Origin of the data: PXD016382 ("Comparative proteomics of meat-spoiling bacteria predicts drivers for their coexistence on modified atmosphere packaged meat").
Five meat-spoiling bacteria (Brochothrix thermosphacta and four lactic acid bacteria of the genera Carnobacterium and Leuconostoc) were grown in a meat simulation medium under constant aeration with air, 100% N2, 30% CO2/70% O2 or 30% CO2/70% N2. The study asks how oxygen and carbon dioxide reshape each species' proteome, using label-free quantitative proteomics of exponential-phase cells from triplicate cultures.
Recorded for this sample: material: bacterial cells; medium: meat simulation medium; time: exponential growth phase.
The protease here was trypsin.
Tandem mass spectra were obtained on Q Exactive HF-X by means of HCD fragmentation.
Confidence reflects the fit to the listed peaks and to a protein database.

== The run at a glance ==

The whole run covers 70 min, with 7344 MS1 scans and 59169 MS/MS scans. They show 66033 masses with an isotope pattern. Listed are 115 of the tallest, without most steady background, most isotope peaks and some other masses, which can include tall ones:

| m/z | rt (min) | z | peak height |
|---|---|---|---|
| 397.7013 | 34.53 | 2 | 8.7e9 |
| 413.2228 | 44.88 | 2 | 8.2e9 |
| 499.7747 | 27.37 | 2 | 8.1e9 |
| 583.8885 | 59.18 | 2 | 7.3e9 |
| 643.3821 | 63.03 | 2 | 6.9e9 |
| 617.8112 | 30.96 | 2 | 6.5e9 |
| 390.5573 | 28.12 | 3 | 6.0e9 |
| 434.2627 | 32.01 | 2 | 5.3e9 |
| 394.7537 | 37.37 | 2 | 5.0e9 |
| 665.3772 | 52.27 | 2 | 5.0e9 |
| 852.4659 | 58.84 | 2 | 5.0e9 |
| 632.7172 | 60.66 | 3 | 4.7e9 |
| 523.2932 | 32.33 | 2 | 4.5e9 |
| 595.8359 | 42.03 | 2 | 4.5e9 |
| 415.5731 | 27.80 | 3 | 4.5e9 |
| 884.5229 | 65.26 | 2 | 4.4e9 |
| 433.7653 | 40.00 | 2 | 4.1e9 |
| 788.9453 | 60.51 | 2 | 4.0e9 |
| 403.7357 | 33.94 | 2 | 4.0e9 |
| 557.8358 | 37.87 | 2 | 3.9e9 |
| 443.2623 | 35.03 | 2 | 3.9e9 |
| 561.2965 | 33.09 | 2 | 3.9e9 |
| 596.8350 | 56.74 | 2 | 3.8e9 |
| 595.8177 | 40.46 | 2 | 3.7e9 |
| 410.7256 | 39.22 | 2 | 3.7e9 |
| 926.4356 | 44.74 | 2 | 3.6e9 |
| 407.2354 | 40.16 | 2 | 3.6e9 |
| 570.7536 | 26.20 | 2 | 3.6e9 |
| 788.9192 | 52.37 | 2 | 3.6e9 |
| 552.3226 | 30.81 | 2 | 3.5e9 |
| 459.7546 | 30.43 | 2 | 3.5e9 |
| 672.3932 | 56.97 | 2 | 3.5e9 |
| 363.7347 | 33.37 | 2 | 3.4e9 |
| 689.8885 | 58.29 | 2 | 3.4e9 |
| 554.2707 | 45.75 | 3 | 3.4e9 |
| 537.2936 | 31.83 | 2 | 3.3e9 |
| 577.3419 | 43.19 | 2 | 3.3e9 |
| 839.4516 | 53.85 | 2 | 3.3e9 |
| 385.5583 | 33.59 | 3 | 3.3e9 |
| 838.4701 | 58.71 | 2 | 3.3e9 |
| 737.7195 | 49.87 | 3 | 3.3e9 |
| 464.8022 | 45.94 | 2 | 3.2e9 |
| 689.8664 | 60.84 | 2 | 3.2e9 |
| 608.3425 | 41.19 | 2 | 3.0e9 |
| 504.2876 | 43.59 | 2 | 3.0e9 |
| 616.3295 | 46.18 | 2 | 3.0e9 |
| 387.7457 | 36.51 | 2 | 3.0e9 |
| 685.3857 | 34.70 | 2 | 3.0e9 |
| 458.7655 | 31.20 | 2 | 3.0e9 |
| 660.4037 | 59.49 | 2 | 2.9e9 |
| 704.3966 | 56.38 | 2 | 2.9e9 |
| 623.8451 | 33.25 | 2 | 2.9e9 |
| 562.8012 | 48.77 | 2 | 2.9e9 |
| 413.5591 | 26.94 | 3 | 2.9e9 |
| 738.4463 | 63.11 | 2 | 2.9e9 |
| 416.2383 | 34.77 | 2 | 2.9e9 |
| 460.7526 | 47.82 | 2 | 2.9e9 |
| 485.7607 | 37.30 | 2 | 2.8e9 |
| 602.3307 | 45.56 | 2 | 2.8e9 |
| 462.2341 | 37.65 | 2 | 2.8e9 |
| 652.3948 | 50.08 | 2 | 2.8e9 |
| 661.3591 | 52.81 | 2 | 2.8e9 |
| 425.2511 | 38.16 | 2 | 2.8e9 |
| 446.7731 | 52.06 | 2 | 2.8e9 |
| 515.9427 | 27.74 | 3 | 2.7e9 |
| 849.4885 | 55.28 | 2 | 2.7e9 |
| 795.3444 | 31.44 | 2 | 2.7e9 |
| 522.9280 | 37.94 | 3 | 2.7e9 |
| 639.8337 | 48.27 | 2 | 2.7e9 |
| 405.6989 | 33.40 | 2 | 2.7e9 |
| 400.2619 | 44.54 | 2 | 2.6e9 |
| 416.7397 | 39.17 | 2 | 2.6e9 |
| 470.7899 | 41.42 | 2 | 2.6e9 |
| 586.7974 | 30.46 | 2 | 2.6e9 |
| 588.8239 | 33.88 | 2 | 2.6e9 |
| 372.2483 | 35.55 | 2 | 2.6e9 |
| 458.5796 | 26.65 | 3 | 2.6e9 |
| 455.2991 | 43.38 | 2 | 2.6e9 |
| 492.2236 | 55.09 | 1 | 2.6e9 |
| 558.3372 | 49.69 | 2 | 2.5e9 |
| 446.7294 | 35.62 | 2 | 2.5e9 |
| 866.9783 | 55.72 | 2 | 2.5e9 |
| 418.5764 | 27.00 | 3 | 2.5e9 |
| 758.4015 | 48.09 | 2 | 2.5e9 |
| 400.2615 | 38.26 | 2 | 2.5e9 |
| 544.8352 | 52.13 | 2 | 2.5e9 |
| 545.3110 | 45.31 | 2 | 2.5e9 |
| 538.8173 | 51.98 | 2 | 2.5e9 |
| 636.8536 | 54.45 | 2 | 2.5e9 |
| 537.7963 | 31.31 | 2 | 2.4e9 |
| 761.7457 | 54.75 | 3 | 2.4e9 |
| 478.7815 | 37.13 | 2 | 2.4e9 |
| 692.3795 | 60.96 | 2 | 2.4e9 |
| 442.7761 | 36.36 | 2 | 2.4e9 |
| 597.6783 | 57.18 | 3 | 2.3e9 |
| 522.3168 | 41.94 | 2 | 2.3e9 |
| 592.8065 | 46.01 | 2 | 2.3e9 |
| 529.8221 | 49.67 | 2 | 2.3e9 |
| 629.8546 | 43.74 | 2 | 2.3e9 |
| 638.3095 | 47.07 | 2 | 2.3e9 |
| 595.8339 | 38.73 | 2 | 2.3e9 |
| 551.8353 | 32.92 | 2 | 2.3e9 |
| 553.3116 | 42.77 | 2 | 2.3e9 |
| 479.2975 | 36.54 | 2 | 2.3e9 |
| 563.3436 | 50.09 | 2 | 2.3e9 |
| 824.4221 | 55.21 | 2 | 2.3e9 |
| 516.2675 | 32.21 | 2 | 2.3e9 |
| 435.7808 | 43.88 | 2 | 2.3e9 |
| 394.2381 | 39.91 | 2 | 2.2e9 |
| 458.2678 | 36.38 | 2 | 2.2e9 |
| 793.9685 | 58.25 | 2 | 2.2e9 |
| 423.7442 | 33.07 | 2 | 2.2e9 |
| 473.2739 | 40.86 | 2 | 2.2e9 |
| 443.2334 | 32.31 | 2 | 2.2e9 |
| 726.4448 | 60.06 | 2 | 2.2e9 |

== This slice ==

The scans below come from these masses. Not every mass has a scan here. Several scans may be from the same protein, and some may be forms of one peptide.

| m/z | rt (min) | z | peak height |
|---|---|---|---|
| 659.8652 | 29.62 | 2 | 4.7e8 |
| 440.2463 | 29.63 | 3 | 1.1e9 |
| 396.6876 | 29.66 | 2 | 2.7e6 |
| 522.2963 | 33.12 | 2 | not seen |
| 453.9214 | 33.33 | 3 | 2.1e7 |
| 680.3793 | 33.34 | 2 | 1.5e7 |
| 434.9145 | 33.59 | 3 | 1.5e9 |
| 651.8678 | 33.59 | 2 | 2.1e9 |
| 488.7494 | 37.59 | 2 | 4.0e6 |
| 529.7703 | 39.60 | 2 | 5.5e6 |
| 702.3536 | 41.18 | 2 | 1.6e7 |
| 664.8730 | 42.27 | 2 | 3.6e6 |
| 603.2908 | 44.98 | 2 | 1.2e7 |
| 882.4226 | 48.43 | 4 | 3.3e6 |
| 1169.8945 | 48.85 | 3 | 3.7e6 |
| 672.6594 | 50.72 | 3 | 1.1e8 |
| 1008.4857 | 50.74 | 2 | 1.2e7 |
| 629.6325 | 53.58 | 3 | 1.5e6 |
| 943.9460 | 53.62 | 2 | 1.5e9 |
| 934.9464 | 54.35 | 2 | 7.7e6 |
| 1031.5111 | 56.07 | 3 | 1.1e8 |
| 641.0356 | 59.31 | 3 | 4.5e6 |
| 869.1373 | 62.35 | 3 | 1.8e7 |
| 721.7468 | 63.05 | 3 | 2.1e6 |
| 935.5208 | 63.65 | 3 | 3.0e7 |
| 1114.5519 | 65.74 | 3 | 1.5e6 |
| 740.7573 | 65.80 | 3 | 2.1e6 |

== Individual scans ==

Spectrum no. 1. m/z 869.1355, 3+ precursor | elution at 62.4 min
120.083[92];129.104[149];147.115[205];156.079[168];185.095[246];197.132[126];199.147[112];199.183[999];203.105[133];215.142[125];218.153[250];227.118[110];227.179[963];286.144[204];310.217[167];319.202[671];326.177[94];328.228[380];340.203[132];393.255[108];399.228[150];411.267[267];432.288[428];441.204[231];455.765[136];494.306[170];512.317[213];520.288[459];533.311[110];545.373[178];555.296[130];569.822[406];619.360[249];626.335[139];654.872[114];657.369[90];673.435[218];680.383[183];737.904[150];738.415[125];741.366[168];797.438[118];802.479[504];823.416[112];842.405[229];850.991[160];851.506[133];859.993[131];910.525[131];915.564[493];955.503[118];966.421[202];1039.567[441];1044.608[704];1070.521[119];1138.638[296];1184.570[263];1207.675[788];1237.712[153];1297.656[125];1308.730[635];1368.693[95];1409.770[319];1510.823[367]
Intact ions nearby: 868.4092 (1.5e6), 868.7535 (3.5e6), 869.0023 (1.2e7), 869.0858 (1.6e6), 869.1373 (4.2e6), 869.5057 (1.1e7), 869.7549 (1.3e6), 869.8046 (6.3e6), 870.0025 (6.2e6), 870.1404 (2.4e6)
Peak assignments: 156.079 = y1+ | 227.118 = y2+ | 286.144 = VEG internal | 340.203 = y3+ | 399.228 = VEGL internal | 455.765 = b8++ | 520.288 = b9++ | 555.296 = y5+ | 569.822 = b10++ | 619.360 = b11++ | 626.335 = y6+ | 654.872 = b12++ | 741.366 = y7+ | 797.438 = b7+ | 842.405 = y8+ | 910.525 = b8+ | 955.503 = y9+ | 1039.567 = b9+ | 1070.521 = y10+ | 1138.638 = b10+ | 1184.570 = y11+ | 1237.712 = b11+ | 1297.656 = y12+ | 1368.693 = y13+
Peptide call: RIQNVEGLEVVAINDLTDASQLAH, probability 0.99

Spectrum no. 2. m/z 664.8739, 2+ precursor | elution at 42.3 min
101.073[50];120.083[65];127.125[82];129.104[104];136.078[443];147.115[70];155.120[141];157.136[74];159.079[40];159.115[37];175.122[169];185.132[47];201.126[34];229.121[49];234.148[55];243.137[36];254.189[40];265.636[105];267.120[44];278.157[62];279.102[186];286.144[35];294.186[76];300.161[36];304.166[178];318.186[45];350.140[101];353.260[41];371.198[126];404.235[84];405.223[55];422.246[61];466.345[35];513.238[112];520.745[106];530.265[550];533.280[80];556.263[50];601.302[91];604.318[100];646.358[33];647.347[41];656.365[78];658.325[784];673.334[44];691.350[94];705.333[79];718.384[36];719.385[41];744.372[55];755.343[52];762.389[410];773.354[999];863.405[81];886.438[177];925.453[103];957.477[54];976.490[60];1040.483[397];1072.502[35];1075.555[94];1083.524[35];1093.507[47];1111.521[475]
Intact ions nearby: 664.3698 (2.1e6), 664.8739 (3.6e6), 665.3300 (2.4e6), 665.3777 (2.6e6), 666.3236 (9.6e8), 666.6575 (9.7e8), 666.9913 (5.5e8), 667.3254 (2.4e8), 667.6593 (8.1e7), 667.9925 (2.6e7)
Peak assignments: nothing assigned
Peptide call: no reliable match

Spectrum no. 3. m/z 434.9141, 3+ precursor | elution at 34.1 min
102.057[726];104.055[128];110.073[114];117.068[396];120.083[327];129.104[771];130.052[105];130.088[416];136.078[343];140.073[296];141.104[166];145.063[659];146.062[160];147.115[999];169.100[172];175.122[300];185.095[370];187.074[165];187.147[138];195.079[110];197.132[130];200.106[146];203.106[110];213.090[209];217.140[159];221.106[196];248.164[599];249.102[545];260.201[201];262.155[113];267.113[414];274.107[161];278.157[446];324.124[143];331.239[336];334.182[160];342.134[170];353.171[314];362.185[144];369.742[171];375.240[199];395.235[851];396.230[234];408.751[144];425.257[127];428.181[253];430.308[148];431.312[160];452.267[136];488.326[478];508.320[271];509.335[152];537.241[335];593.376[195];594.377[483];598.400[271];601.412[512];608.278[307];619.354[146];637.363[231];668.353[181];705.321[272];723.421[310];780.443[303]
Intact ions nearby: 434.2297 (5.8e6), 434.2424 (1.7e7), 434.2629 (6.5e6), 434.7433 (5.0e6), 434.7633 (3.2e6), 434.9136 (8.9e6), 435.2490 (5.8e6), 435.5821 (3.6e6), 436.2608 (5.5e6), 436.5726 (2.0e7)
Peak assignments: 104.055 = Imm-M | 129.104 = y1-H2O+ | 130.088 = y1-NH3+ | 147.115 = y1+ | 278.157 = y2+ | 353.171 = y7++ | 375.240 = b8-NH3++ | 537.241 = y5+ | 598.400 = b6+ | 608.278 = y6+
Peptide call: KVVISAPASGDMK, probability 0.90
Another precursor seems to contribute: SGEYVALK, charge 2, m/z 433.74; its peaks: 145.063 = b2+ | 260.201 = y2+ | 274.107 = b3+ | 331.239 = y3+ | 430.308 = y4+ | 593.376 = y5+

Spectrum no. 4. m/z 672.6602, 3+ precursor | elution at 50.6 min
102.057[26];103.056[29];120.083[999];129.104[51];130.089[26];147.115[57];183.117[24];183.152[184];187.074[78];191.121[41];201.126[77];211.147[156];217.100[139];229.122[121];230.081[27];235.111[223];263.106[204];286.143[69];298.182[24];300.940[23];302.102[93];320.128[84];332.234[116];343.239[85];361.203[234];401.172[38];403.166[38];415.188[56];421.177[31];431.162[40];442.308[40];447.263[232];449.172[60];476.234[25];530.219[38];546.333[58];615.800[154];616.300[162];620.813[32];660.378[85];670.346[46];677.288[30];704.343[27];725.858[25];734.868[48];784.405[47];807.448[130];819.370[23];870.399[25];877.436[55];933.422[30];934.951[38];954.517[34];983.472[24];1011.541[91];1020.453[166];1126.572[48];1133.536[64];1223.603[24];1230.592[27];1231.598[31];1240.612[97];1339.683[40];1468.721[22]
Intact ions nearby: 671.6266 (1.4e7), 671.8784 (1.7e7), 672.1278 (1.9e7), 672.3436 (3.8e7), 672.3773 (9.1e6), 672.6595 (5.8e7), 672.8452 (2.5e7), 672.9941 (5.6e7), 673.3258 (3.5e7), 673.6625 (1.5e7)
Peak assignments: 102.057 = Imm-E | 120.083 = Imm-F | 129.104 = y1-H2O+ | 130.089 = y1-NH3+ | 147.115 = y1+ | 187.074 = GE internal | 201.126 = EV-CO internal | 229.122 = EV internal | 230.081 = ND internal | 235.111 = a2+ | 263.106 = b2+ | 286.143 = GEV internal | 302.102 = DGE internal | 320.128 = b3+ | 332.234 = y3+ | 401.172 = DGEV internal | 415.188 = GEVE internal | 421.177 = a4+ | 431.162 = b4-H2O+ | 447.263 = y4+ | 449.172 = b4+ | 546.333 = y5+ | 620.813 = y11++ | 660.378 = y6+ | 670.346 = y12++ | 677.288 = b6+ | 725.858 = y13-H2O++ | 734.868 = y13++ | 784.405 = y14++ | 807.448 = y7+ | 877.436 = y16++ | 934.951 = y17++ | 954.517 = y8+ | 1011.541 = y9+ | 1126.572 = y10+ | 1240.612 = y11+ | 1339.683 = y12+ | 1468.721 = y13+
Peptide call: FDGEVEVNDGFFNVN(+0.98)GKK, probability 0.99

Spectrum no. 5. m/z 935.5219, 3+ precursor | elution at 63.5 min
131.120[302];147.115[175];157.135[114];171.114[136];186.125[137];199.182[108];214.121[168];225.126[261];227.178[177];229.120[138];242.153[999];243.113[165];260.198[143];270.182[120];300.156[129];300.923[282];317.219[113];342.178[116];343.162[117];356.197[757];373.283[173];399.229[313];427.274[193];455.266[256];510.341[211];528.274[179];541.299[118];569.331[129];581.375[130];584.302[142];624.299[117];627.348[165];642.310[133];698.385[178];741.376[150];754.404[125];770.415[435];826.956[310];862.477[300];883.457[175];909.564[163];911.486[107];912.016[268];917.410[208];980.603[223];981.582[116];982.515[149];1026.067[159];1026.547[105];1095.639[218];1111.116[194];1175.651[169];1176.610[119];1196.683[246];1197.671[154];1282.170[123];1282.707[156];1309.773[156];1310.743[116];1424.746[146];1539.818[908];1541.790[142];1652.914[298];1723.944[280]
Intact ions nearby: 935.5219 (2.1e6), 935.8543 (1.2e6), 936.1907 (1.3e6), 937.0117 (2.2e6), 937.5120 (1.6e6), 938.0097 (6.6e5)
Peak assignments: 147.115 = y1+ | 171.114 = GL internal | 186.125 = NV-CO internal | 199.182 = LL-CO internal | 214.121 = NV internal | 225.126 = b2-NH3+ | 227.178 = LL internal | 229.120 = VE internal | 242.153 = b2+ | 243.113 = QN internal | 260.198 = y2+ | 342.178 = QNV internal | 356.197 = b3+ | 373.283 = y3+ | 399.229 = VEGL internal | 427.274 = a4+ | 455.266 = b4+ | 510.341 = y4+ | 581.375 = y5+ | 584.302 = b5+ | 624.299 = b6-NH3+ | 754.404 = b7+ | 770.415 = y14++ | 826.956 = y15++ | 862.477 = y16++ | 883.457 = b8+ | 909.564 = y8+ | 912.016 = y17++ | 980.603 = y9+ | 982.515 = b9+ | 1026.067 = y19++ | 1095.639 = y10+ | 1111.116 = y21++ | 1175.651 = y22++ | 1196.683 = y11+ | 1282.170 = y24++ | 1309.773 = y12+ | 1539.818 = y14+ | 1652.914 = y15+ | 1723.944 = y16+
Peptide call: IQNVEGLEVVAIN(+0.98)DLTDASQLAHLLK, probability 0.95

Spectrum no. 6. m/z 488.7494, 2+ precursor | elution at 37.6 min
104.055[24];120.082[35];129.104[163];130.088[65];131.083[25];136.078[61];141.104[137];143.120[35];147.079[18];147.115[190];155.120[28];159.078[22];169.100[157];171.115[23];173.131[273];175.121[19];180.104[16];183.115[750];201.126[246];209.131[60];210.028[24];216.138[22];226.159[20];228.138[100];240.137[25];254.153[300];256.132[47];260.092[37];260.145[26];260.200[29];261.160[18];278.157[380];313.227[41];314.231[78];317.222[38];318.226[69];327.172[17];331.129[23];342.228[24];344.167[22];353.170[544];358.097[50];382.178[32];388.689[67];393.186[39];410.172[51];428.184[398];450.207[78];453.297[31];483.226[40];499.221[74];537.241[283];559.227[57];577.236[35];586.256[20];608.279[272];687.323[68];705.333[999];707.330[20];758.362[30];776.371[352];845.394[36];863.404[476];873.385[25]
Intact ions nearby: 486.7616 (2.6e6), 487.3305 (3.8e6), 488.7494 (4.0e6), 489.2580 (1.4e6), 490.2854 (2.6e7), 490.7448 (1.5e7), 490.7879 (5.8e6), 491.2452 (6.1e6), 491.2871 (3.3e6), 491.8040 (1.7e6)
Against scan 3, the neutral mass is about 326.24 Da lighter. The peaks in common include that scan's y1+, y2+, y5+, y6+ and y7++.
Peak assignments: 104.055 = Imm-M | 129.104 = y1-H2O+ | 130.088 = y1-NH3+ | 131.083 = SA-CO internal | 141.104 = AP-CO internal | 147.115 = y1+ | 159.078 = SA internal | 169.100 = AP internal | 173.131 = a2+ | 183.115 = b2-H2O+ | 201.126 = b2+ | 240.137 = APA internal | 254.153 = b3-H2O+ | 256.132 = SAP internal | 260.092 = SGD internal | 260.145 = y2-H2O+ | 278.157 = y2+ | 327.172 = SAPA internal | 331.129 = ASGD internal | 344.167 = y7-H2O++ | 353.170 = y7++ | 388.689 = y8++ | 393.186 = y3+ | 428.184 = PASGD internal | 450.207 = y4+ | 537.241 = y5+ | 559.227 = PASGDM internal | 608.279 = y6+ | 687.323 = y7-H2O+ | 705.333 = y7+ | 758.362 = y8-H2O+ | 776.371 = y8+ | 845.394 = y9-H2O+ | 863.404 = y9+
Peptide call: ISAPASGDMK, probability 0.99

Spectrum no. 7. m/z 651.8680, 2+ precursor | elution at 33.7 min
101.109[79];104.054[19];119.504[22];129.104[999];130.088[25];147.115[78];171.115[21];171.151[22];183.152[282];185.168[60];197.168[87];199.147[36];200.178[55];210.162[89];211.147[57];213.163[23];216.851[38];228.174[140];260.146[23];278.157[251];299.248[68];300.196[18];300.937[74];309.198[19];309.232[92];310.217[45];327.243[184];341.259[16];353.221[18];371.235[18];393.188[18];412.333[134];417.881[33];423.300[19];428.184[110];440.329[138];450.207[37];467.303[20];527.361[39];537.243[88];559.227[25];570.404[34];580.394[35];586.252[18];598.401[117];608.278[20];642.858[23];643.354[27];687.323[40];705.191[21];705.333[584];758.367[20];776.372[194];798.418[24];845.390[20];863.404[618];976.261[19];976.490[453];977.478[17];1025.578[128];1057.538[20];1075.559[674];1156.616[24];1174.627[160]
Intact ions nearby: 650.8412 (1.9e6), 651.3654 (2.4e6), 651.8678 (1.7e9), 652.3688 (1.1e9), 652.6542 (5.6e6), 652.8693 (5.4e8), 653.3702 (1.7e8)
Same neutral mass as scan 3, in a different charge state and at about the same time. The peaks in common include scan 3's b6+, y1+, y2+, y5+ and y6+.
Peak assignments: 101.109 = a1+ | 104.054 = Imm-M | 129.104 = y1-H2O+ | 130.088 = y1-NH3+ | 147.115 = y1+ | 171.151 = VV-CO internal | 185.168 = VI-CO internal | 199.147 = VV internal | 200.178 = a2+ | 210.162 = b2-H2O+ | 211.147 = b2-NH3+ | 213.163 = VI internal | 228.174 = b2+ | 260.146 = y2-H2O+ | 278.157 = y2+ | 299.248 = a3+ | 300.196 = VIS internal | 309.232 = b3-H2O+ | 310.217 = b3-NH3+ | 327.243 = b3+ | 371.235 = VISA internal | 393.188 = y3+ | 412.333 = a4+ | 423.300 = b4-NH3+ | 428.184 = PASGD internal | 440.329 = b4+ | 450.207 = y4+ | 527.361 = b5+ | 537.243 = y5+ | 559.227 = PASGDM internal | 570.404 = a6+ | 580.394 = b6-H2O+ | 598.401 = b6+ | 608.278 = y6+ | 642.858 = prec-H2O++ | 643.354 = prec-NH3++ | 687.323 = y7-H2O+ | 705.333 = y7+ | 758.367 = y8-H2O+ | 776.372 = y8+ | 845.390 = y9-H2O+ | 863.404 = y9+ | 976.490 = y10+ | 1025.578 = b11+ | 1075.559 = y11+ | 1156.616 = b12+ | 1174.627 = y12+
Peptide call: KVVISAPASGDMK, probability 0.99

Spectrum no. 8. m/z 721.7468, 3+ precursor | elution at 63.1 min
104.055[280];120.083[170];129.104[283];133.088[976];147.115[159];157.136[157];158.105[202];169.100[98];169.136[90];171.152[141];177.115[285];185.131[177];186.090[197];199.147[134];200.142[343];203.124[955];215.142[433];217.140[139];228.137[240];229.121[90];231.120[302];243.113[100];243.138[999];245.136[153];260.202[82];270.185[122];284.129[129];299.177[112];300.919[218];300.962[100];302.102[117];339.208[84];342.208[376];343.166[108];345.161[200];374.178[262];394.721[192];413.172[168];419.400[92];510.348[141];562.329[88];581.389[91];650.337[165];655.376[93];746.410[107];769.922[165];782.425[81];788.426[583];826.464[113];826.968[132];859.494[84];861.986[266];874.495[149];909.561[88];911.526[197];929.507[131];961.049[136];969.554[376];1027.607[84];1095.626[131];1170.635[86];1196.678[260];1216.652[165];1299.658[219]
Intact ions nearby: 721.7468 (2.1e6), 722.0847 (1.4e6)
Against scan 5, this peptide measures about 641.33 Da lighter. Shared peaks include that scan's y1+, y2+, y4+, y5+, y8+, y10+ and y11+.
Peak assignments: 129.104 = y1-H2O+ | 147.115 = y1+ | 215.142 = a2+ | 243.138 = b2+ | 260.202 = y2+ | 270.185 = VVA internal | 299.177 = AIN internal | 342.208 = b3+ | 343.166 = IND internal | 510.348 = y4+ | 581.389 = y5+ | 655.376 = y12++ | 769.922 = y14++ | 826.464 = y15++ | 826.968 = y15++ M+1 | 861.986 = y16++ | 909.561 = y8+ | 911.526 = y17++ | 961.049 = y18++ | 1095.626 = y10+ | 1196.678 = y11+
Peptide call: LEVVAINDLTDASQLAHLLK, probability 0.99

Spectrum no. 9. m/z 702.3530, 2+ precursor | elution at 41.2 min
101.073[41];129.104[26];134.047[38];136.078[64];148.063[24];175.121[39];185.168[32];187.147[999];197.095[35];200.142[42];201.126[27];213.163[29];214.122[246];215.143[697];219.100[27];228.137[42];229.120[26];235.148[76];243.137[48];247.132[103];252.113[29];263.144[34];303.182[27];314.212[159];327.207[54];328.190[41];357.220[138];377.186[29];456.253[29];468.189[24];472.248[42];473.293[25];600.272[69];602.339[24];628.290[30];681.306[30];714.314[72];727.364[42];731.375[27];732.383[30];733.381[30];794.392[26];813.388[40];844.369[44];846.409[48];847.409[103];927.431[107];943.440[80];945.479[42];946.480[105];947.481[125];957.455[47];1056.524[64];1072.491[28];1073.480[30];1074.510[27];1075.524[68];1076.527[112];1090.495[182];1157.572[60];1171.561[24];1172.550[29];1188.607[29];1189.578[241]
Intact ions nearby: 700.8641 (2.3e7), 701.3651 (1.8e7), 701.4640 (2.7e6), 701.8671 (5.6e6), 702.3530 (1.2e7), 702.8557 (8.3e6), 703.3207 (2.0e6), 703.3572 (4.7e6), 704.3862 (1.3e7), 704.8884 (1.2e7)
Peak assignments: 134.047 = y1+ | 136.078 = Imm-Y | 185.168 = IV-CO internal | 187.147 = a2+ | 213.163 = IV internal | 214.122 = NV internal | 215.143 = b2+ | 229.120 = y2-H2O+ | 235.148 = VY-CO internal | 243.137 = EL internal | 247.132 = y2+ | 252.113 = NH internal | 263.144 = VY internal | 314.212 = b3+ | 377.186 = VYN internal | 468.189 = NHSE internal | 600.272 = y5+ | 714.314 = y6+ | 813.388 = y7+ | 927.431 = y8+ | 1072.491 = y9-H2O+ | 1090.495 = y9+ | 1157.572 = b10+ | 1171.561 = y10-H2O+
Peptide call: TIVYNVNHSELD, probability 0.99

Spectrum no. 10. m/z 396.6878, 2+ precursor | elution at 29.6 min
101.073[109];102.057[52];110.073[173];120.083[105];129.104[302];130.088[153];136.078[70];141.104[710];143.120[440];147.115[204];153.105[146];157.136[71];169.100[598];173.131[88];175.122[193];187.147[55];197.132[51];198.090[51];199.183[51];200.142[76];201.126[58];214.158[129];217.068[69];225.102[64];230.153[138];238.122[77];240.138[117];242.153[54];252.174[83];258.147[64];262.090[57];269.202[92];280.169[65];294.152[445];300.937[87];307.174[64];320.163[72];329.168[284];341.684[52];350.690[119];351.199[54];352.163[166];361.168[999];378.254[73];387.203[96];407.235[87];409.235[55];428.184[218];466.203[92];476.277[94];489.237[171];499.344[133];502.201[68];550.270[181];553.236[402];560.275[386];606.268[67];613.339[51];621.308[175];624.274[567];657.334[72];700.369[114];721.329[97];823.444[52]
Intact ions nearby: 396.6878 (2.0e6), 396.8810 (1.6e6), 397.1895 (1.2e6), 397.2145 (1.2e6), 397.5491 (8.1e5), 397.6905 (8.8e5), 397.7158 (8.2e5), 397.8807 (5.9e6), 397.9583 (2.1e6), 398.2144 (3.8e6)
Peak assignments: 129.104 = y1-H2O+ | 130.088 = y1-NH3+ | 141.104 = a2+ | 147.115 = y1+ | 169.100 = b2+ | 230.153 = y2-CH4SO+ | 240.138 = b3+ | 294.152 = y2+ | 329.168 = y7-CH4SO++ | 352.163 = y7-H2O++ | 361.168 = y7++ | 428.184 = PASGD internal | 466.203 = y4+ | 489.237 = y5-CH4SO+ | 553.236 = y5+ | 560.275 = y6-CH4SO+ | 606.268 = y6-H2O+ | 624.274 = y6+ | 657.334 = y7-CH4SO+ | 721.329 = y7+
Peptide call: APASGDM(+15.99)K, probability 0.99

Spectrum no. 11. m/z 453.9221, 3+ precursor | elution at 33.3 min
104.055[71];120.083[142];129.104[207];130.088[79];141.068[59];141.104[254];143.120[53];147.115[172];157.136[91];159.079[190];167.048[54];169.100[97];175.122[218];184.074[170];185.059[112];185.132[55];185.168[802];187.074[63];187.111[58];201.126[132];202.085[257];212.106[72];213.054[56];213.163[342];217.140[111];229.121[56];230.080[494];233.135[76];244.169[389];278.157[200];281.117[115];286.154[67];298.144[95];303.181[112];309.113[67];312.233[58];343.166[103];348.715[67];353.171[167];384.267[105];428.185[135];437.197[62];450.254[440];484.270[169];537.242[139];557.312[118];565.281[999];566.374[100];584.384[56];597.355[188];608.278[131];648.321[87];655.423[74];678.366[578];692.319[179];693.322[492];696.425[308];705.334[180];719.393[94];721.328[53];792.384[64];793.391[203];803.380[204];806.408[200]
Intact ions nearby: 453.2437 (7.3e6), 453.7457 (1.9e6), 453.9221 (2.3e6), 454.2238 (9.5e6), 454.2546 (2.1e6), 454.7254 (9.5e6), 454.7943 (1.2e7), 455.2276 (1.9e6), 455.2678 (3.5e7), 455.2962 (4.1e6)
Peak assignments: 104.055 = Imm-M | 129.104 = y1-H2O+ | 130.088 = y1-NH3+ | 147.115 = y1+ | 278.157 = y2+ | 353.171 = y7++ | 384.267 = b3+ | 537.242 = y5+ | 566.374 = b5-H2O+ | 584.384 = b5+ | 608.278 = y6+ | 655.423 = b6+ | 705.334 = y7+
Peptide call: (+57.02)-KVVISAPASGDMK, probability 0.25; alternatively K(+57.02)VVISAPASGDMK, probability 0.10; alternatively other, probability 0.65

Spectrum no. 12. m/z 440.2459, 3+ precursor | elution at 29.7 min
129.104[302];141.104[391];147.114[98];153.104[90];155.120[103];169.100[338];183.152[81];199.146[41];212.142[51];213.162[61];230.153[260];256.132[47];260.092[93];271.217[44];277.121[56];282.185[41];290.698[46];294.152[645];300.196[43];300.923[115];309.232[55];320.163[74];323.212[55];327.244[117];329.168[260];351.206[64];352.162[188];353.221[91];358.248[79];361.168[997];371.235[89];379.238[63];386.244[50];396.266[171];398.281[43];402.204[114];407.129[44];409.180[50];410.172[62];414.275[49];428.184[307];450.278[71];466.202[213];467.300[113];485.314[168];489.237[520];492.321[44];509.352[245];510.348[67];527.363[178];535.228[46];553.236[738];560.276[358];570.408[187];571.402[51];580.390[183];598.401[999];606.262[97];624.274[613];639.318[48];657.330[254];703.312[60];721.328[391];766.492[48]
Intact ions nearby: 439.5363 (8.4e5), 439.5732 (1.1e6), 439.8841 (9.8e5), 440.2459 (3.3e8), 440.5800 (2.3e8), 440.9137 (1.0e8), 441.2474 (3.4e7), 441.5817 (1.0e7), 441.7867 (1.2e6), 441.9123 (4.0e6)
Against scan 7, this peptide measures about 15.99 Da heavier. Recurring here: that scan's b3+, b5+, b6+ and y1+. Moved by the same mass: that scan's y2+ to 294.152, y3+ to 409.180, y4+ to 466.202, y5+ to 553.236, y6+ to 624.274.
Peak assignments: 129.104 = y1-H2O+ | 141.104 = AP-CO internal | 147.114 = y1+ | 155.120 = b3-H2O++ | 169.100 = AP internal | 199.146 = VV internal | 213.162 = VI internal | 230.153 = y2-CH4SO+ | 256.132 = SAP internal | 260.092 = SGD internal | 277.121 = y5++ | 282.185 = VIS-H2O internal | 290.698 = b6-H2O++ | 294.152 = y2+ | 300.196 = VIS internal | 309.232 = b3-H2O+ | 327.244 = b3+ | 329.168 = y7-CH4SO++ | 352.162 = y7-H2O++ | 361.168 = y7++ | 371.235 = VISA internal | 402.204 = y4-CH4SO+ | 407.129 = SGDM(+15.99) internal | 409.180 = y3+ | 428.184 = PASGD internal | 466.202 = y4+ | 489.237 = y5-CH4SO+ | 509.352 = b5-H2O+ | 527.363 = b5+ | 535.228 = y5-H2O+ | 553.236 = y5+ | 560.276 = y6-CH4SO+ | 570.408 = a6+ | 580.390 = b6-H2O+ | 598.401 = b6+ | 606.262 = y6-H2O+ | 624.274 = y6+ | 657.330 = y7-CH4SO+ | 703.312 = y7-H2O+ | 721.328 = y7+ | 766.492 = b8+
Peptide call: KVVISAPASGDM(+15.99)K, probability 0.98

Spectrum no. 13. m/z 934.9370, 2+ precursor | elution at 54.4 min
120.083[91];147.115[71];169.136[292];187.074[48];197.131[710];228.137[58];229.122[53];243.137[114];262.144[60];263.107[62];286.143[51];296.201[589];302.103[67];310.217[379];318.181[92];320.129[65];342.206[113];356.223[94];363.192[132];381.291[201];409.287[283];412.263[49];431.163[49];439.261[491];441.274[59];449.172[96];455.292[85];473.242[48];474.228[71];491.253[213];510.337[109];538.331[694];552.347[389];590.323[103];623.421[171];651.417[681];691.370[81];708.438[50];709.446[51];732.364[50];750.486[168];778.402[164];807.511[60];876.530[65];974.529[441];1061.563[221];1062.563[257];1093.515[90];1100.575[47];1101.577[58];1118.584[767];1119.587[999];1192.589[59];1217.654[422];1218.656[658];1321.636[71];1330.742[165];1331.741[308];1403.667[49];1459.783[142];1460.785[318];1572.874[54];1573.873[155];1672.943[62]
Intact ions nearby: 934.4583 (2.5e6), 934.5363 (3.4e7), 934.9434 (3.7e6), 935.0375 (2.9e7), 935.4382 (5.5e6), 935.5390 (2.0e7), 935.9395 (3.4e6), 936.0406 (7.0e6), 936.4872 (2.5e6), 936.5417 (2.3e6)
Peak assignments: 120.083 = Imm-F | 147.115 = y1+ | 263.107 = b2+ | 318.181 = y3+ | 320.129 = b3+ | 431.163 = b4-H2O+ | 449.172 = b4+ | 1093.515 = y10+ | 1192.589 = y11+ | 1321.636 = y12+ | 1403.667 = y13-NH3+
Peptide call: FDGEVEVND(-18.01)GFFNVNGK, probability 0.35; alternatively other, probability 0.65

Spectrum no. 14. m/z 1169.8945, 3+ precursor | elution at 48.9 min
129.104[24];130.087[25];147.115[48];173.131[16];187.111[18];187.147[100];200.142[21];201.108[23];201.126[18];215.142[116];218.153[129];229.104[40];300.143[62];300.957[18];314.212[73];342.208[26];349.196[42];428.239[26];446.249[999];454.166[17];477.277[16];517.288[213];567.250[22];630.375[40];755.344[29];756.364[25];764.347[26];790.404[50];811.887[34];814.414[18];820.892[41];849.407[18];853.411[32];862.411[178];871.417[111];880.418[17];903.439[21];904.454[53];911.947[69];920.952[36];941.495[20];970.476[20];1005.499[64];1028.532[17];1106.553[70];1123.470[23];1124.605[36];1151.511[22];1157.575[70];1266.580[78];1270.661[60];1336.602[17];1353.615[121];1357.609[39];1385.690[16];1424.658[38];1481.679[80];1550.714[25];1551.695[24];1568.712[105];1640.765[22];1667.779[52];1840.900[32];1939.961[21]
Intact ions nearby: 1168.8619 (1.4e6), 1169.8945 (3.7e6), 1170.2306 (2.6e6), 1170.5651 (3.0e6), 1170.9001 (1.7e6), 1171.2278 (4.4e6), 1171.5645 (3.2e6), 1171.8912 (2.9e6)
Against scan 9, the neutral mass is about 2103.97 Da heavier. The peaks in common include scan 9's b2+, b3+ and b10+.
Peak assignments: 129.104 = y1-H2O+ | 130.087 = y1-NH3+ | 147.115 = y1+ | 187.111 = VS internal | 187.147 = a2+ | 200.142 = y2-H2O+ | 201.108 = PM-CO internal | 201.126 = y2-NH3+ | 215.142 = b2+ | 218.153 = y2+ | 229.104 = PM internal | 300.143 = APM internal | 314.212 = b3+ | 349.196 = y3+ | 428.239 = y4-H2O+ | 446.249 = y4+ | 477.277 = b4+ | 517.288 = y5+ | 630.375 = y6+ | 756.364 = b14++ | 790.404 = y7+ | 811.887 = b15-H2O++ | 820.892 = b15++ | 862.411 = b16-H2O++ | 871.417 = b16++ | 904.454 = y8+ | 911.947 = b17-H2O++ | 920.952 = b17++ | 941.495 = b8+ | 1005.499 = y9+ | 1028.532 = b9+ | 1106.553 = y10+ | 1157.575 = b10+ | 1266.580 = y11+ | 1270.661 = b11+ | 1353.615 = y12+ | 1385.690 = b12+ | 1424.658 = y13+ | 1481.679 = y14+ | 1551.695 = y15-NH3+ | 1568.712 = y15+ | 1640.765 = b15+ | 1667.779 = y16+ | 1840.900 = b17+ | 1939.961 = b18+
Peptide call: TIVYNVNHSELDGS(-18.01)ETVVSGASC(+57.02)TTNC(+57.02)LAPMAK, probability 0.60; alternatively TIVYNVNHSELDGSE(-18.01)TVVSGASC(+57.02)TTNC(+57.02)LAPMAK, probability 0.20; alternatively TIVYNVNHSELD(-18.01)GSETVVSGASC(+57.02)TTNC(+57.02)LAPMAK, probability 0.05; alternatively other, probability 0.15

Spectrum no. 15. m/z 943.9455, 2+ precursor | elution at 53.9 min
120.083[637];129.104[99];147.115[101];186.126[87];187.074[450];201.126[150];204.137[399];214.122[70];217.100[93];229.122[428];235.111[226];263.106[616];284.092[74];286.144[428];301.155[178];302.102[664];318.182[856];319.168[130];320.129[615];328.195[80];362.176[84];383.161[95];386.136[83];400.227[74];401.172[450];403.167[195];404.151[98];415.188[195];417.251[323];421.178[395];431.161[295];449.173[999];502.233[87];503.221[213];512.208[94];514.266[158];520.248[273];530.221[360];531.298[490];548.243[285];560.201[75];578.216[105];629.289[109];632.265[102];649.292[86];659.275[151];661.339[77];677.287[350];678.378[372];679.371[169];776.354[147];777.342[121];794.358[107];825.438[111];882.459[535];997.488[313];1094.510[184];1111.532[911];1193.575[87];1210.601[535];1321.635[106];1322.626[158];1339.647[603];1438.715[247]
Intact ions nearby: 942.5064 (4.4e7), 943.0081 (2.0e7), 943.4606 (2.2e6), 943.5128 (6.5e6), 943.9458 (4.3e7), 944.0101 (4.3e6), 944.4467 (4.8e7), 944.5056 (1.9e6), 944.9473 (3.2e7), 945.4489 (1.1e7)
Compared with scan 4, the neutral mass is about 129.08 Da lighter. The peaks in common include scan 4's b2+, b3+, b4+, b6+ and y1+. Shifted by that mass: scan 4's y4+ to 318.182 (y3+ here), y5+ to 417.251 (y4+ here), y6+ to 531.298 (y5+ here), y8+ to 825.438 (y7+ here), y9+ to 882.459 (y8+ here).
Peak assignments: 120.083 = Imm-F | 129.104 = y1-H2O+ | 147.115 = y1+ | 186.126 = y2-H2O+ | 187.074 = GE internal | 201.126 = EV-CO internal | 204.137 = y2+ | 214.122 = VN internal | 229.122 = EV internal | 235.111 = a2+ | 263.106 = b2+ | 284.092 = DGE-H2O internal | 286.144 = GEV internal | 301.155 = y3-NH3+ | 302.102 = DGE internal | 318.182 = y3+ | 320.129 = b3+ | 400.227 = y4-NH3+ | 401.172 = DGEV internal | 415.188 = GEVE internal | 417.251 = y4+ | 421.178 = a4+ | 431.161 = b4-H2O+ | 449.173 = b4+ | 514.266 = y5-NH3+ | 520.248 = a5+ | 531.298 = y5+ | 548.243 = b5+ | 649.292 = a6+ | 659.275 = b6-H2O+ | 661.339 = y6-NH3+ | 677.287 = b6+ | 776.354 = b7+ | 825.438 = y7+ | 882.459 = y8+ | 997.488 = y9+ | 1094.510 = y10-NH3+ | 1111.532 = y10+ | 1193.575 = y11-NH3+ | 1210.601 = y11+ | 1321.635 = y12-H2O+ | 1322.626 = y12-NH3+ | 1339.647 = y12+ | 1438.715 = y13+
Peptide call: FDGEVEVNDGFFNVNGK, probability 0.99

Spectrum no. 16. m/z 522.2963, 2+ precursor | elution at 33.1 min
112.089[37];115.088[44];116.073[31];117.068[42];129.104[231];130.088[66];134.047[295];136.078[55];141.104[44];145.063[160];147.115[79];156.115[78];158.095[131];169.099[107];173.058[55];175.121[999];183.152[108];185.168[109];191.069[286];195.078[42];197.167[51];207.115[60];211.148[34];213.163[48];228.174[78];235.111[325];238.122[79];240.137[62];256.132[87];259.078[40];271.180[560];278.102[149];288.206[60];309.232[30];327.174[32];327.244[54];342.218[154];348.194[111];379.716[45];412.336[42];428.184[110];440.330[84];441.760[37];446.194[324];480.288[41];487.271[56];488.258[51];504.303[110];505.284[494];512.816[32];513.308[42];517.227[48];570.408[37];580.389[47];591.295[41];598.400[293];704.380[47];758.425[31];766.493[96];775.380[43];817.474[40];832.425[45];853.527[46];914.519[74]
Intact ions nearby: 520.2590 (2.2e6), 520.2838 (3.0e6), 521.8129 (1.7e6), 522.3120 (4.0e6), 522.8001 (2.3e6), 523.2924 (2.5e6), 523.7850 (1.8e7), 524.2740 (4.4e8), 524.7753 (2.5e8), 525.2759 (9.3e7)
Relative to scan 7, the neutral mass is about 259.14 Da lighter. Recurring here: that scan's b2+, b3+, b4+ and b6+. Shifted by that mass: scan 7's y3+ to 134.047 (y1+ here), y4+ to 191.069 (y2+ here), y5+ to 278.102 (y3+ here), y7+ to 446.194 (y5+ here), y8+ to 517.227 (y6+ here).
Peak assignments: 134.047 = y1+ | 173.058 = y2-H2O+ | 191.069 = y2+ | 211.148 = b2-NH3+ | 228.174 = b2+ | 238.122 = SAP-H2O internal | 240.137 = APA internal | 256.132 = SAP internal | 278.102 = y3+ | 309.232 = b3-H2O+ | 327.244 = b3+ | 412.336 = a4+ | 428.184 = y5-H2O+ | 440.330 = b4+ | 446.194 = y5+ | 517.227 = y6+ | 570.408 = a6+ | 580.389 = b6-H2O+ | 598.400 = b6+ | 766.493 = b8+ | 853.527 = b9+
Peptide call: KVVISAPASGD, probability 0.99

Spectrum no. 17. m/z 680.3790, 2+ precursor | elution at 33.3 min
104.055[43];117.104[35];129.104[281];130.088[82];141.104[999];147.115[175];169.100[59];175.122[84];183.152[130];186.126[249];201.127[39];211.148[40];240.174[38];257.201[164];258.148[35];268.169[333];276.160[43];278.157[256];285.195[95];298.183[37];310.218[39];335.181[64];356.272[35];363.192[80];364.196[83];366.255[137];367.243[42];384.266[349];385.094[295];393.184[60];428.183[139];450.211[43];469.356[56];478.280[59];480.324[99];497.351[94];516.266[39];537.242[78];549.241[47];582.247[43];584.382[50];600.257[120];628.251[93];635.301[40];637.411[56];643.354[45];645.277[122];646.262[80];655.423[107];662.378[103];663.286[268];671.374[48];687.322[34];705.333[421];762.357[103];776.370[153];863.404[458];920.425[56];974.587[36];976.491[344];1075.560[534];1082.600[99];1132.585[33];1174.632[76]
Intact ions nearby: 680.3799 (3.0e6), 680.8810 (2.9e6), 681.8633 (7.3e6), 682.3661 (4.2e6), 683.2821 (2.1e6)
Against scan 7, this peptide measures about 57.02 Da heavier. Recurring here: that scan's y4+, y5+, y7+, y8+, y9+, y10+, y11+ and y12+. Moved by the same mass: scan 7's b2+ to 285.195, b3+ to 384.266, b4+ to 497.351, b5+ to 584.382, b6+ to 655.423.
Peak assignments: 104.055 = Imm-M | 129.104 = y1-H2O+ | 130.088 = y1-NH3+ | 141.104 = AP-CO internal | 147.115 = y1+ | 169.100 = AP internal | 186.126 = b1+ | 201.127 = IS internal | 257.201 = a2+ | 268.169 = b2-NH3+ | 278.157 = y2+ | 285.195 = b2+ | 356.272 = a3+ | 366.255 = b3-H2O+ | 367.243 = b3-NH3+ | 384.266 = b3+ | 393.184 = y3+ | 428.183 = PASGD internal | 450.211 = y4+ | 469.356 = a4+ | 480.324 = b4-NH3+ | 497.351 = b4+ | 537.242 = y5+ | 584.382 = b5+ | 637.411 = b6-H2O+ | 655.423 = b6+ | 671.374 = prec-H2O++ | 687.322 = y7-H2O+ | 705.333 = y7+ | 776.370 = y8+ | 863.404 = y9+ | 976.491 = y10+ | 1075.560 = y11+ | 1082.600 = b11+ | 1174.632 = y12+
Peptide call: (+57.02)-KVVISAPASGDMK, probability 0.70; alternatively K(+57.02)VVISAPASGDMK, probability 0.20

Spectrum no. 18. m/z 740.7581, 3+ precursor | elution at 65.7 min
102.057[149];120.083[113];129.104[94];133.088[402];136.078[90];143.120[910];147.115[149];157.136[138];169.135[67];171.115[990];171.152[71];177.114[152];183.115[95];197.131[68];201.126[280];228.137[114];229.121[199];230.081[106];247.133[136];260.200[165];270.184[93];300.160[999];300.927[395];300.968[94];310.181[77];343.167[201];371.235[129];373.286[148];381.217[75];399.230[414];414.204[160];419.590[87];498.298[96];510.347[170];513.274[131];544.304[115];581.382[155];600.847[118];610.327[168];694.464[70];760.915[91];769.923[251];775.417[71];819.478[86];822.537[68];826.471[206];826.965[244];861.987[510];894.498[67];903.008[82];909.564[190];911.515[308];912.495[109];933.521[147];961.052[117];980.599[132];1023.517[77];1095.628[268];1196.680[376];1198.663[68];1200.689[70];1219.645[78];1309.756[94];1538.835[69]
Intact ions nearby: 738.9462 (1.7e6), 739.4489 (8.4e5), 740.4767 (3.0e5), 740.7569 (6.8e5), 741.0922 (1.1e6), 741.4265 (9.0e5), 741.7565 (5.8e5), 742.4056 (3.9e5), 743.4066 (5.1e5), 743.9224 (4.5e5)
Against scan 8, the neutral mass is about 57.03 Da heavier. Shared peaks include scan 8's y8+, y10+, y11+, y14++, y15++, y16++, y17++ and y18++.
Peak assignments: 102.057 = Imm-E | 129.104 = y1-H2O+ | 143.120 = a2+ | 147.115 = y1+ | 171.115 = b2+ | 201.126 = EV-CO internal | 228.137 = IN internal | 229.121 = EV internal | 230.081 = ND internal | 260.200 = y2+ | 270.184 = VVA internal | 300.160 = b3+ | 343.167 = IND internal | 371.235 = a4+ | 373.286 = y3+ | 381.217 = b4-H2O+ | 399.230 = b4+ | 414.204 = AIND internal | 498.298 = b5+ | 510.347 = y4+ | 581.382 = y5+ | 694.464 = y6+ | 760.915 = y14-H2O++ | 769.923 = y14++ | 822.537 = y7+ | 826.471 = y15++ | 826.965 = y15++ M+1 | 861.987 = y16++ | 903.008 = y17-NH3++ | 909.564 = y8+ | 911.515 = y17++ | 961.052 = y18++ | 980.599 = y9+ | 1095.628 = y10+ | 1196.680 = y11+ | 1309.756 = y12+ | 1538.835 = y14+
Peptide call: GLEVVAINDLTDASQLAHLLK, probability 0.99

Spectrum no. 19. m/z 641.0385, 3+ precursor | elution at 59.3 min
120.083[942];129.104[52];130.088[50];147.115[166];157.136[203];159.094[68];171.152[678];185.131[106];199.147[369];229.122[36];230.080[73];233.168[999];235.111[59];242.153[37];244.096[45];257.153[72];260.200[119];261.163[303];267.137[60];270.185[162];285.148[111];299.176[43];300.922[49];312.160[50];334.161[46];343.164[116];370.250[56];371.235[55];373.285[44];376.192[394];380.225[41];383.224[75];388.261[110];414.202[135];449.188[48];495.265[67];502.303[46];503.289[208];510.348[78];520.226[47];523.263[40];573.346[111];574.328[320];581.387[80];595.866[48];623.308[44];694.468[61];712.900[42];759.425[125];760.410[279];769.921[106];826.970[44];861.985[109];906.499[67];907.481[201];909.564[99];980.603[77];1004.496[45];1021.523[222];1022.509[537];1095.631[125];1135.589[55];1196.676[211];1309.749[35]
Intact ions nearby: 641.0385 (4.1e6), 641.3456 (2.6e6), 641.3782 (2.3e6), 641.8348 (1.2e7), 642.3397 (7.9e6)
Relative to scan 8, this peptide measures about 242.12 Da lighter. Recurring here: scan 8's y2+, y4+, y5+, y8+, y10+, y11+, y14++ and y16++.
Peak assignments: 129.104 = y1-H2O+ | 130.088 = y1-NH3+ | 147.115 = y1+ | 171.152 = a2+ | 199.147 = b2+ | 260.200 = y2+ | 270.185 = b3+ | 299.176 = AIN internal | 343.164 = IND internal | 373.285 = y3+ | 414.202 = AIND internal | 510.348 = y4+ | 581.387 = y5+ | 694.468 = y6+ | 712.900 = y13++ | 769.921 = y14++ | 861.985 = y16++ | 909.564 = y8+ | 980.603 = y9+ | 1095.631 = y10+ | 1196.676 = y11+
Peptide call: VVAINDLTDASQLAHLLK, probability 0.99

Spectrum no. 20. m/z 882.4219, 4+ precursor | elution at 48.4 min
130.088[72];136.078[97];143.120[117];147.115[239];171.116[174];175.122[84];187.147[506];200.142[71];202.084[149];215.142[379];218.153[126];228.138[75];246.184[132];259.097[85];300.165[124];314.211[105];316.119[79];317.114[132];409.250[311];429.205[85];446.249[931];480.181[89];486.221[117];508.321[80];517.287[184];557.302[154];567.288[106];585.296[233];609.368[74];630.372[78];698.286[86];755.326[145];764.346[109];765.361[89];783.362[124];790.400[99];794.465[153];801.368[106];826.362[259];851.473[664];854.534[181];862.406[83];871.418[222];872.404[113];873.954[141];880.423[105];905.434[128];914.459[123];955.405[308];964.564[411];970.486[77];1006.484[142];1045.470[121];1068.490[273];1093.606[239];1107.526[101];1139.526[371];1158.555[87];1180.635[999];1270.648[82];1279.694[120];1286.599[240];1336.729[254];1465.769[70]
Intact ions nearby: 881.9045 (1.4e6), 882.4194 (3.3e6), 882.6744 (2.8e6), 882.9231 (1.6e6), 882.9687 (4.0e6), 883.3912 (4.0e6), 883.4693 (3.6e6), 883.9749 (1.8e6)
Peak assignments: 130.088 = y1-NH3+ | 136.078 = Imm-Y | 147.115 = y1+ | 187.147 = a2+ | 200.142 = y2-H2O+ | 215.142 = b2+ | 218.153 = y2+ | 314.211 = b3+ | 446.249 = y4+ | 517.287 = y5+ | 630.372 = y6+ | 790.400 = y7+ | 871.418 = b16-H2O++ | 880.423 = b16++ | 905.434 = y8+ | 970.486 = b18-H2O++ | 1006.484 = y9+ | 1107.526 = y10+ | 1270.648 = b11+
Peptide call: TIVYNVNHSELDGSETVVSGASC(+57.02)TTN(+0.98)C(+57.02)LAPMAK, probability 0.90

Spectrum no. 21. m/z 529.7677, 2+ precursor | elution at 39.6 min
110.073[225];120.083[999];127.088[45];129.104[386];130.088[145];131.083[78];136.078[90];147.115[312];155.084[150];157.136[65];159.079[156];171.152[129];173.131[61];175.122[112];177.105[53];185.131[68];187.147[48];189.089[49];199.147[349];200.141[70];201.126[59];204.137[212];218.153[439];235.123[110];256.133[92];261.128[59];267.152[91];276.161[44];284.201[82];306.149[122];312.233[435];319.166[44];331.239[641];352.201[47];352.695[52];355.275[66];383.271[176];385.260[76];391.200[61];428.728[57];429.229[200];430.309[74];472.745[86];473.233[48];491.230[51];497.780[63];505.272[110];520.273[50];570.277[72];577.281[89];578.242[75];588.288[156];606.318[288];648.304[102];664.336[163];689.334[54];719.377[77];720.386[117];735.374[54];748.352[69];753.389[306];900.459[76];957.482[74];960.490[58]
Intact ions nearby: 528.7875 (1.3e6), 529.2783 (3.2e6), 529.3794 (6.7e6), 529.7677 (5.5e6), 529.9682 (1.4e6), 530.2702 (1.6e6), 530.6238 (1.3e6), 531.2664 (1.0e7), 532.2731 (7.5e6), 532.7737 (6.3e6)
Peak assignments: 120.083 = Imm-F | 129.104 = y1-H2O+ | 130.088 = y1-NH3+ | 131.083 = a2+ | 147.115 = y1+ | 159.079 = b2+ | 276.161 = y2+ | 306.149 = b3+ | 505.272 = y4+ | 606.318 = y5+ | 735.374 = y6-H2O+ | 753.389 = y6+ | 900.459 = y7+ | 957.482 = y8+
Peptide call: TGFFTTQEK, probability 0.99

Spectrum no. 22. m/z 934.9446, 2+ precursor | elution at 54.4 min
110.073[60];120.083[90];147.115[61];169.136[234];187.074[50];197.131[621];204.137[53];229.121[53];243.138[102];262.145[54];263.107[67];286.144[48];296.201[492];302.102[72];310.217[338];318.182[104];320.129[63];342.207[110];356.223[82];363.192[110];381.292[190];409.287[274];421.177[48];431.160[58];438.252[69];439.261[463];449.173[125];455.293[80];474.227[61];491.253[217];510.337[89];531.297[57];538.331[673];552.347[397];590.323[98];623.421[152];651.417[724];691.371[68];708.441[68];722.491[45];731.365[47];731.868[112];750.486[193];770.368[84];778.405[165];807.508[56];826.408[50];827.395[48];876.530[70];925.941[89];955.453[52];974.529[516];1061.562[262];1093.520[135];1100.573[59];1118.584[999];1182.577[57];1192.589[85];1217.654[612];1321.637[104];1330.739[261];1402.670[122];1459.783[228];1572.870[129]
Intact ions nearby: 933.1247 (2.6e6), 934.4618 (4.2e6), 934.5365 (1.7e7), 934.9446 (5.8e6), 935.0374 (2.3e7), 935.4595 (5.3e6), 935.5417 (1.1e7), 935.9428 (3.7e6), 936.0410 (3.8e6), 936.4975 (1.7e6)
Peak assignments: 120.083 = Imm-F | 147.115 = y1+ | 204.137 = y2+ | 263.107 = b2+ | 318.182 = y3+ | 320.129 = b3+ | 421.177 = a4+ | 431.160 = b4-H2O+ | 449.173 = b4+ | 531.297 = y5+ | 925.941 = prec-H2O++ | 1093.520 = y10+ | 1192.589 = y11+ | 1321.637 = y12+
Peptide call: FDGEVEVND(-18.01)GFFNVNGK, probability 0.35; alternatively other, probability 0.65

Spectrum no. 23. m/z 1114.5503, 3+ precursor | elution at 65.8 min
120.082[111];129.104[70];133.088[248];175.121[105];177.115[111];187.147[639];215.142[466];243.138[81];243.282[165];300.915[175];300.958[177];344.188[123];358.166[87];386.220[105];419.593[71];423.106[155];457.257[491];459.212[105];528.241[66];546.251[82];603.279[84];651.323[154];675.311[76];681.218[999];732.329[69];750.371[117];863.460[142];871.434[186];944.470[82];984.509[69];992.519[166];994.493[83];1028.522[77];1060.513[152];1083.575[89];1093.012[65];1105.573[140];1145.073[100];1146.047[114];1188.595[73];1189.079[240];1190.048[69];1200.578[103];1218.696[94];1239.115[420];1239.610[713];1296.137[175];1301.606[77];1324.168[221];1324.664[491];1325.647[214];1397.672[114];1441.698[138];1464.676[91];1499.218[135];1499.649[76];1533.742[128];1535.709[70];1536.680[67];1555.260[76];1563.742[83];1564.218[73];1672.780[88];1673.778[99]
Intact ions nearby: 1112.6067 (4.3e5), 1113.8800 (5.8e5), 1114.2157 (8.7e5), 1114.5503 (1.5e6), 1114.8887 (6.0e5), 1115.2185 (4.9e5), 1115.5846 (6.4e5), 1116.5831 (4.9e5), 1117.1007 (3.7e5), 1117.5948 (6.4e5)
Peak assignments: 120.082 = Imm-F | 175.121 = y1+ | 187.147 = a2+ | 215.142 = b2+ | 386.220 = y3+ | 457.257 = y4+ | 651.323 = y12++ | 994.493 = y18++ | 1028.522 = y9+ | 1200.578 = y11+ | 1301.606 = y12+ | 1464.676 = y13+ | 1535.709 = y14+ | 1555.260 = y29-H2O++ | 1564.218 = y29++ | 1672.780 = y15+ | 1673.778 = y15+ M+1
Peptide call: TLDDSFGITSGLM(+15.99)TTIHAYTGDQNTLDAPNR, probability 0.90

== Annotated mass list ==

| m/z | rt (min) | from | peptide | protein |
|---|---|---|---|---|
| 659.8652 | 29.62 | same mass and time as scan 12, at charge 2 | KVVISAPASGDM(+15.99)K | gap |
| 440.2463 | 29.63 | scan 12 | KVVISAPASGDM(+15.99)K | gap |
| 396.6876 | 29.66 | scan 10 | APASGDM(+15.99)K | gap |
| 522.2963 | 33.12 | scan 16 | KVVISAPASGD | gap |
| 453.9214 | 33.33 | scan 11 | (+57.02)-KVVISAPASGDMK (only a guess) | gap, if the peptide is right |
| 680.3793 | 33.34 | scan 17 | (+57.02)-KVVISAPASGDMK (site uncertain) | gap |
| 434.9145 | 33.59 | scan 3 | KVVISAPASGDMK | gap |
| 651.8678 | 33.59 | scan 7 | KVVISAPASGDMK | gap |
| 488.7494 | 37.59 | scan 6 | ISAPASGDMK | gap |
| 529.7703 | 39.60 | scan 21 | TGFFTTQEK | gap |
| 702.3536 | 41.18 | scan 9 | TIVYNVNHSELD | gap |
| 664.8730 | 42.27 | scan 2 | unassigned | - |
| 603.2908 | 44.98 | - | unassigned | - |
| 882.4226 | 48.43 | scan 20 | TIVYNVNHSELDGSETVVSGASC(+57.02)TTN(+0.98)C(+57.02)LAPMAK | gap |
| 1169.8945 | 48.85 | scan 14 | TIVYNVNHSELDGS(-18.01)ETVVSGASC(+57.02)TTNC(+57.02)LAPMAK (site uncertain) | gap |
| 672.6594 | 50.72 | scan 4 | FDGEVEVNDGFFNVN(+0.98)GKK | gap |
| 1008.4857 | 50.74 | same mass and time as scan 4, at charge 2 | FDGEVEVNDGFFNVN(+0.98)GKK | gap |
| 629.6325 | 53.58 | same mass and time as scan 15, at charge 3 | FDGEVEVNDGFFNVNGK | gap |
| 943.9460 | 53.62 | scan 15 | FDGEVEVNDGFFNVNGK | gap |
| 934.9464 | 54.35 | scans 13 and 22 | FDGEVEVND(-18.01)GFFNVNGK (only a guess) | gap, if the peptide is right |
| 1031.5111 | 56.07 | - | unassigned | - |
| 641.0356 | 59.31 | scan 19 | VVAINDLTDASQLAHLLK | gap |
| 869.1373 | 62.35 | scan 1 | RIQNVEGLEVVAINDLTDASQLAH | gap |
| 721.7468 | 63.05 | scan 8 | LEVVAINDLTDASQLAHLLK | gap |
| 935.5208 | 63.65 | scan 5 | IQNVEGLEVVAIN(+0.98)DLTDASQLAHLLK | gap |
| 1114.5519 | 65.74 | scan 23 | TLDDSFGITSGLM(+15.99)TTIHAYTGDQNTLDAPNR | a variant or close relative of gap |
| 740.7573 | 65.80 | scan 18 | GLEVVAINDLTDASQLAHLLK | gap |

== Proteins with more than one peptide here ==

- Scans 1, 3, 4, 5, 6, 7, 8, 9, 10, 12, 14, 15, 16, 17, 18, 19, 20, 21 and 23: 15 peptides of Glyceraldehyde-3-phosphate dehydrogenase (gap, A0A1D2K175) or of its close relatives. Scans 11, 13 and 22 may belong here too.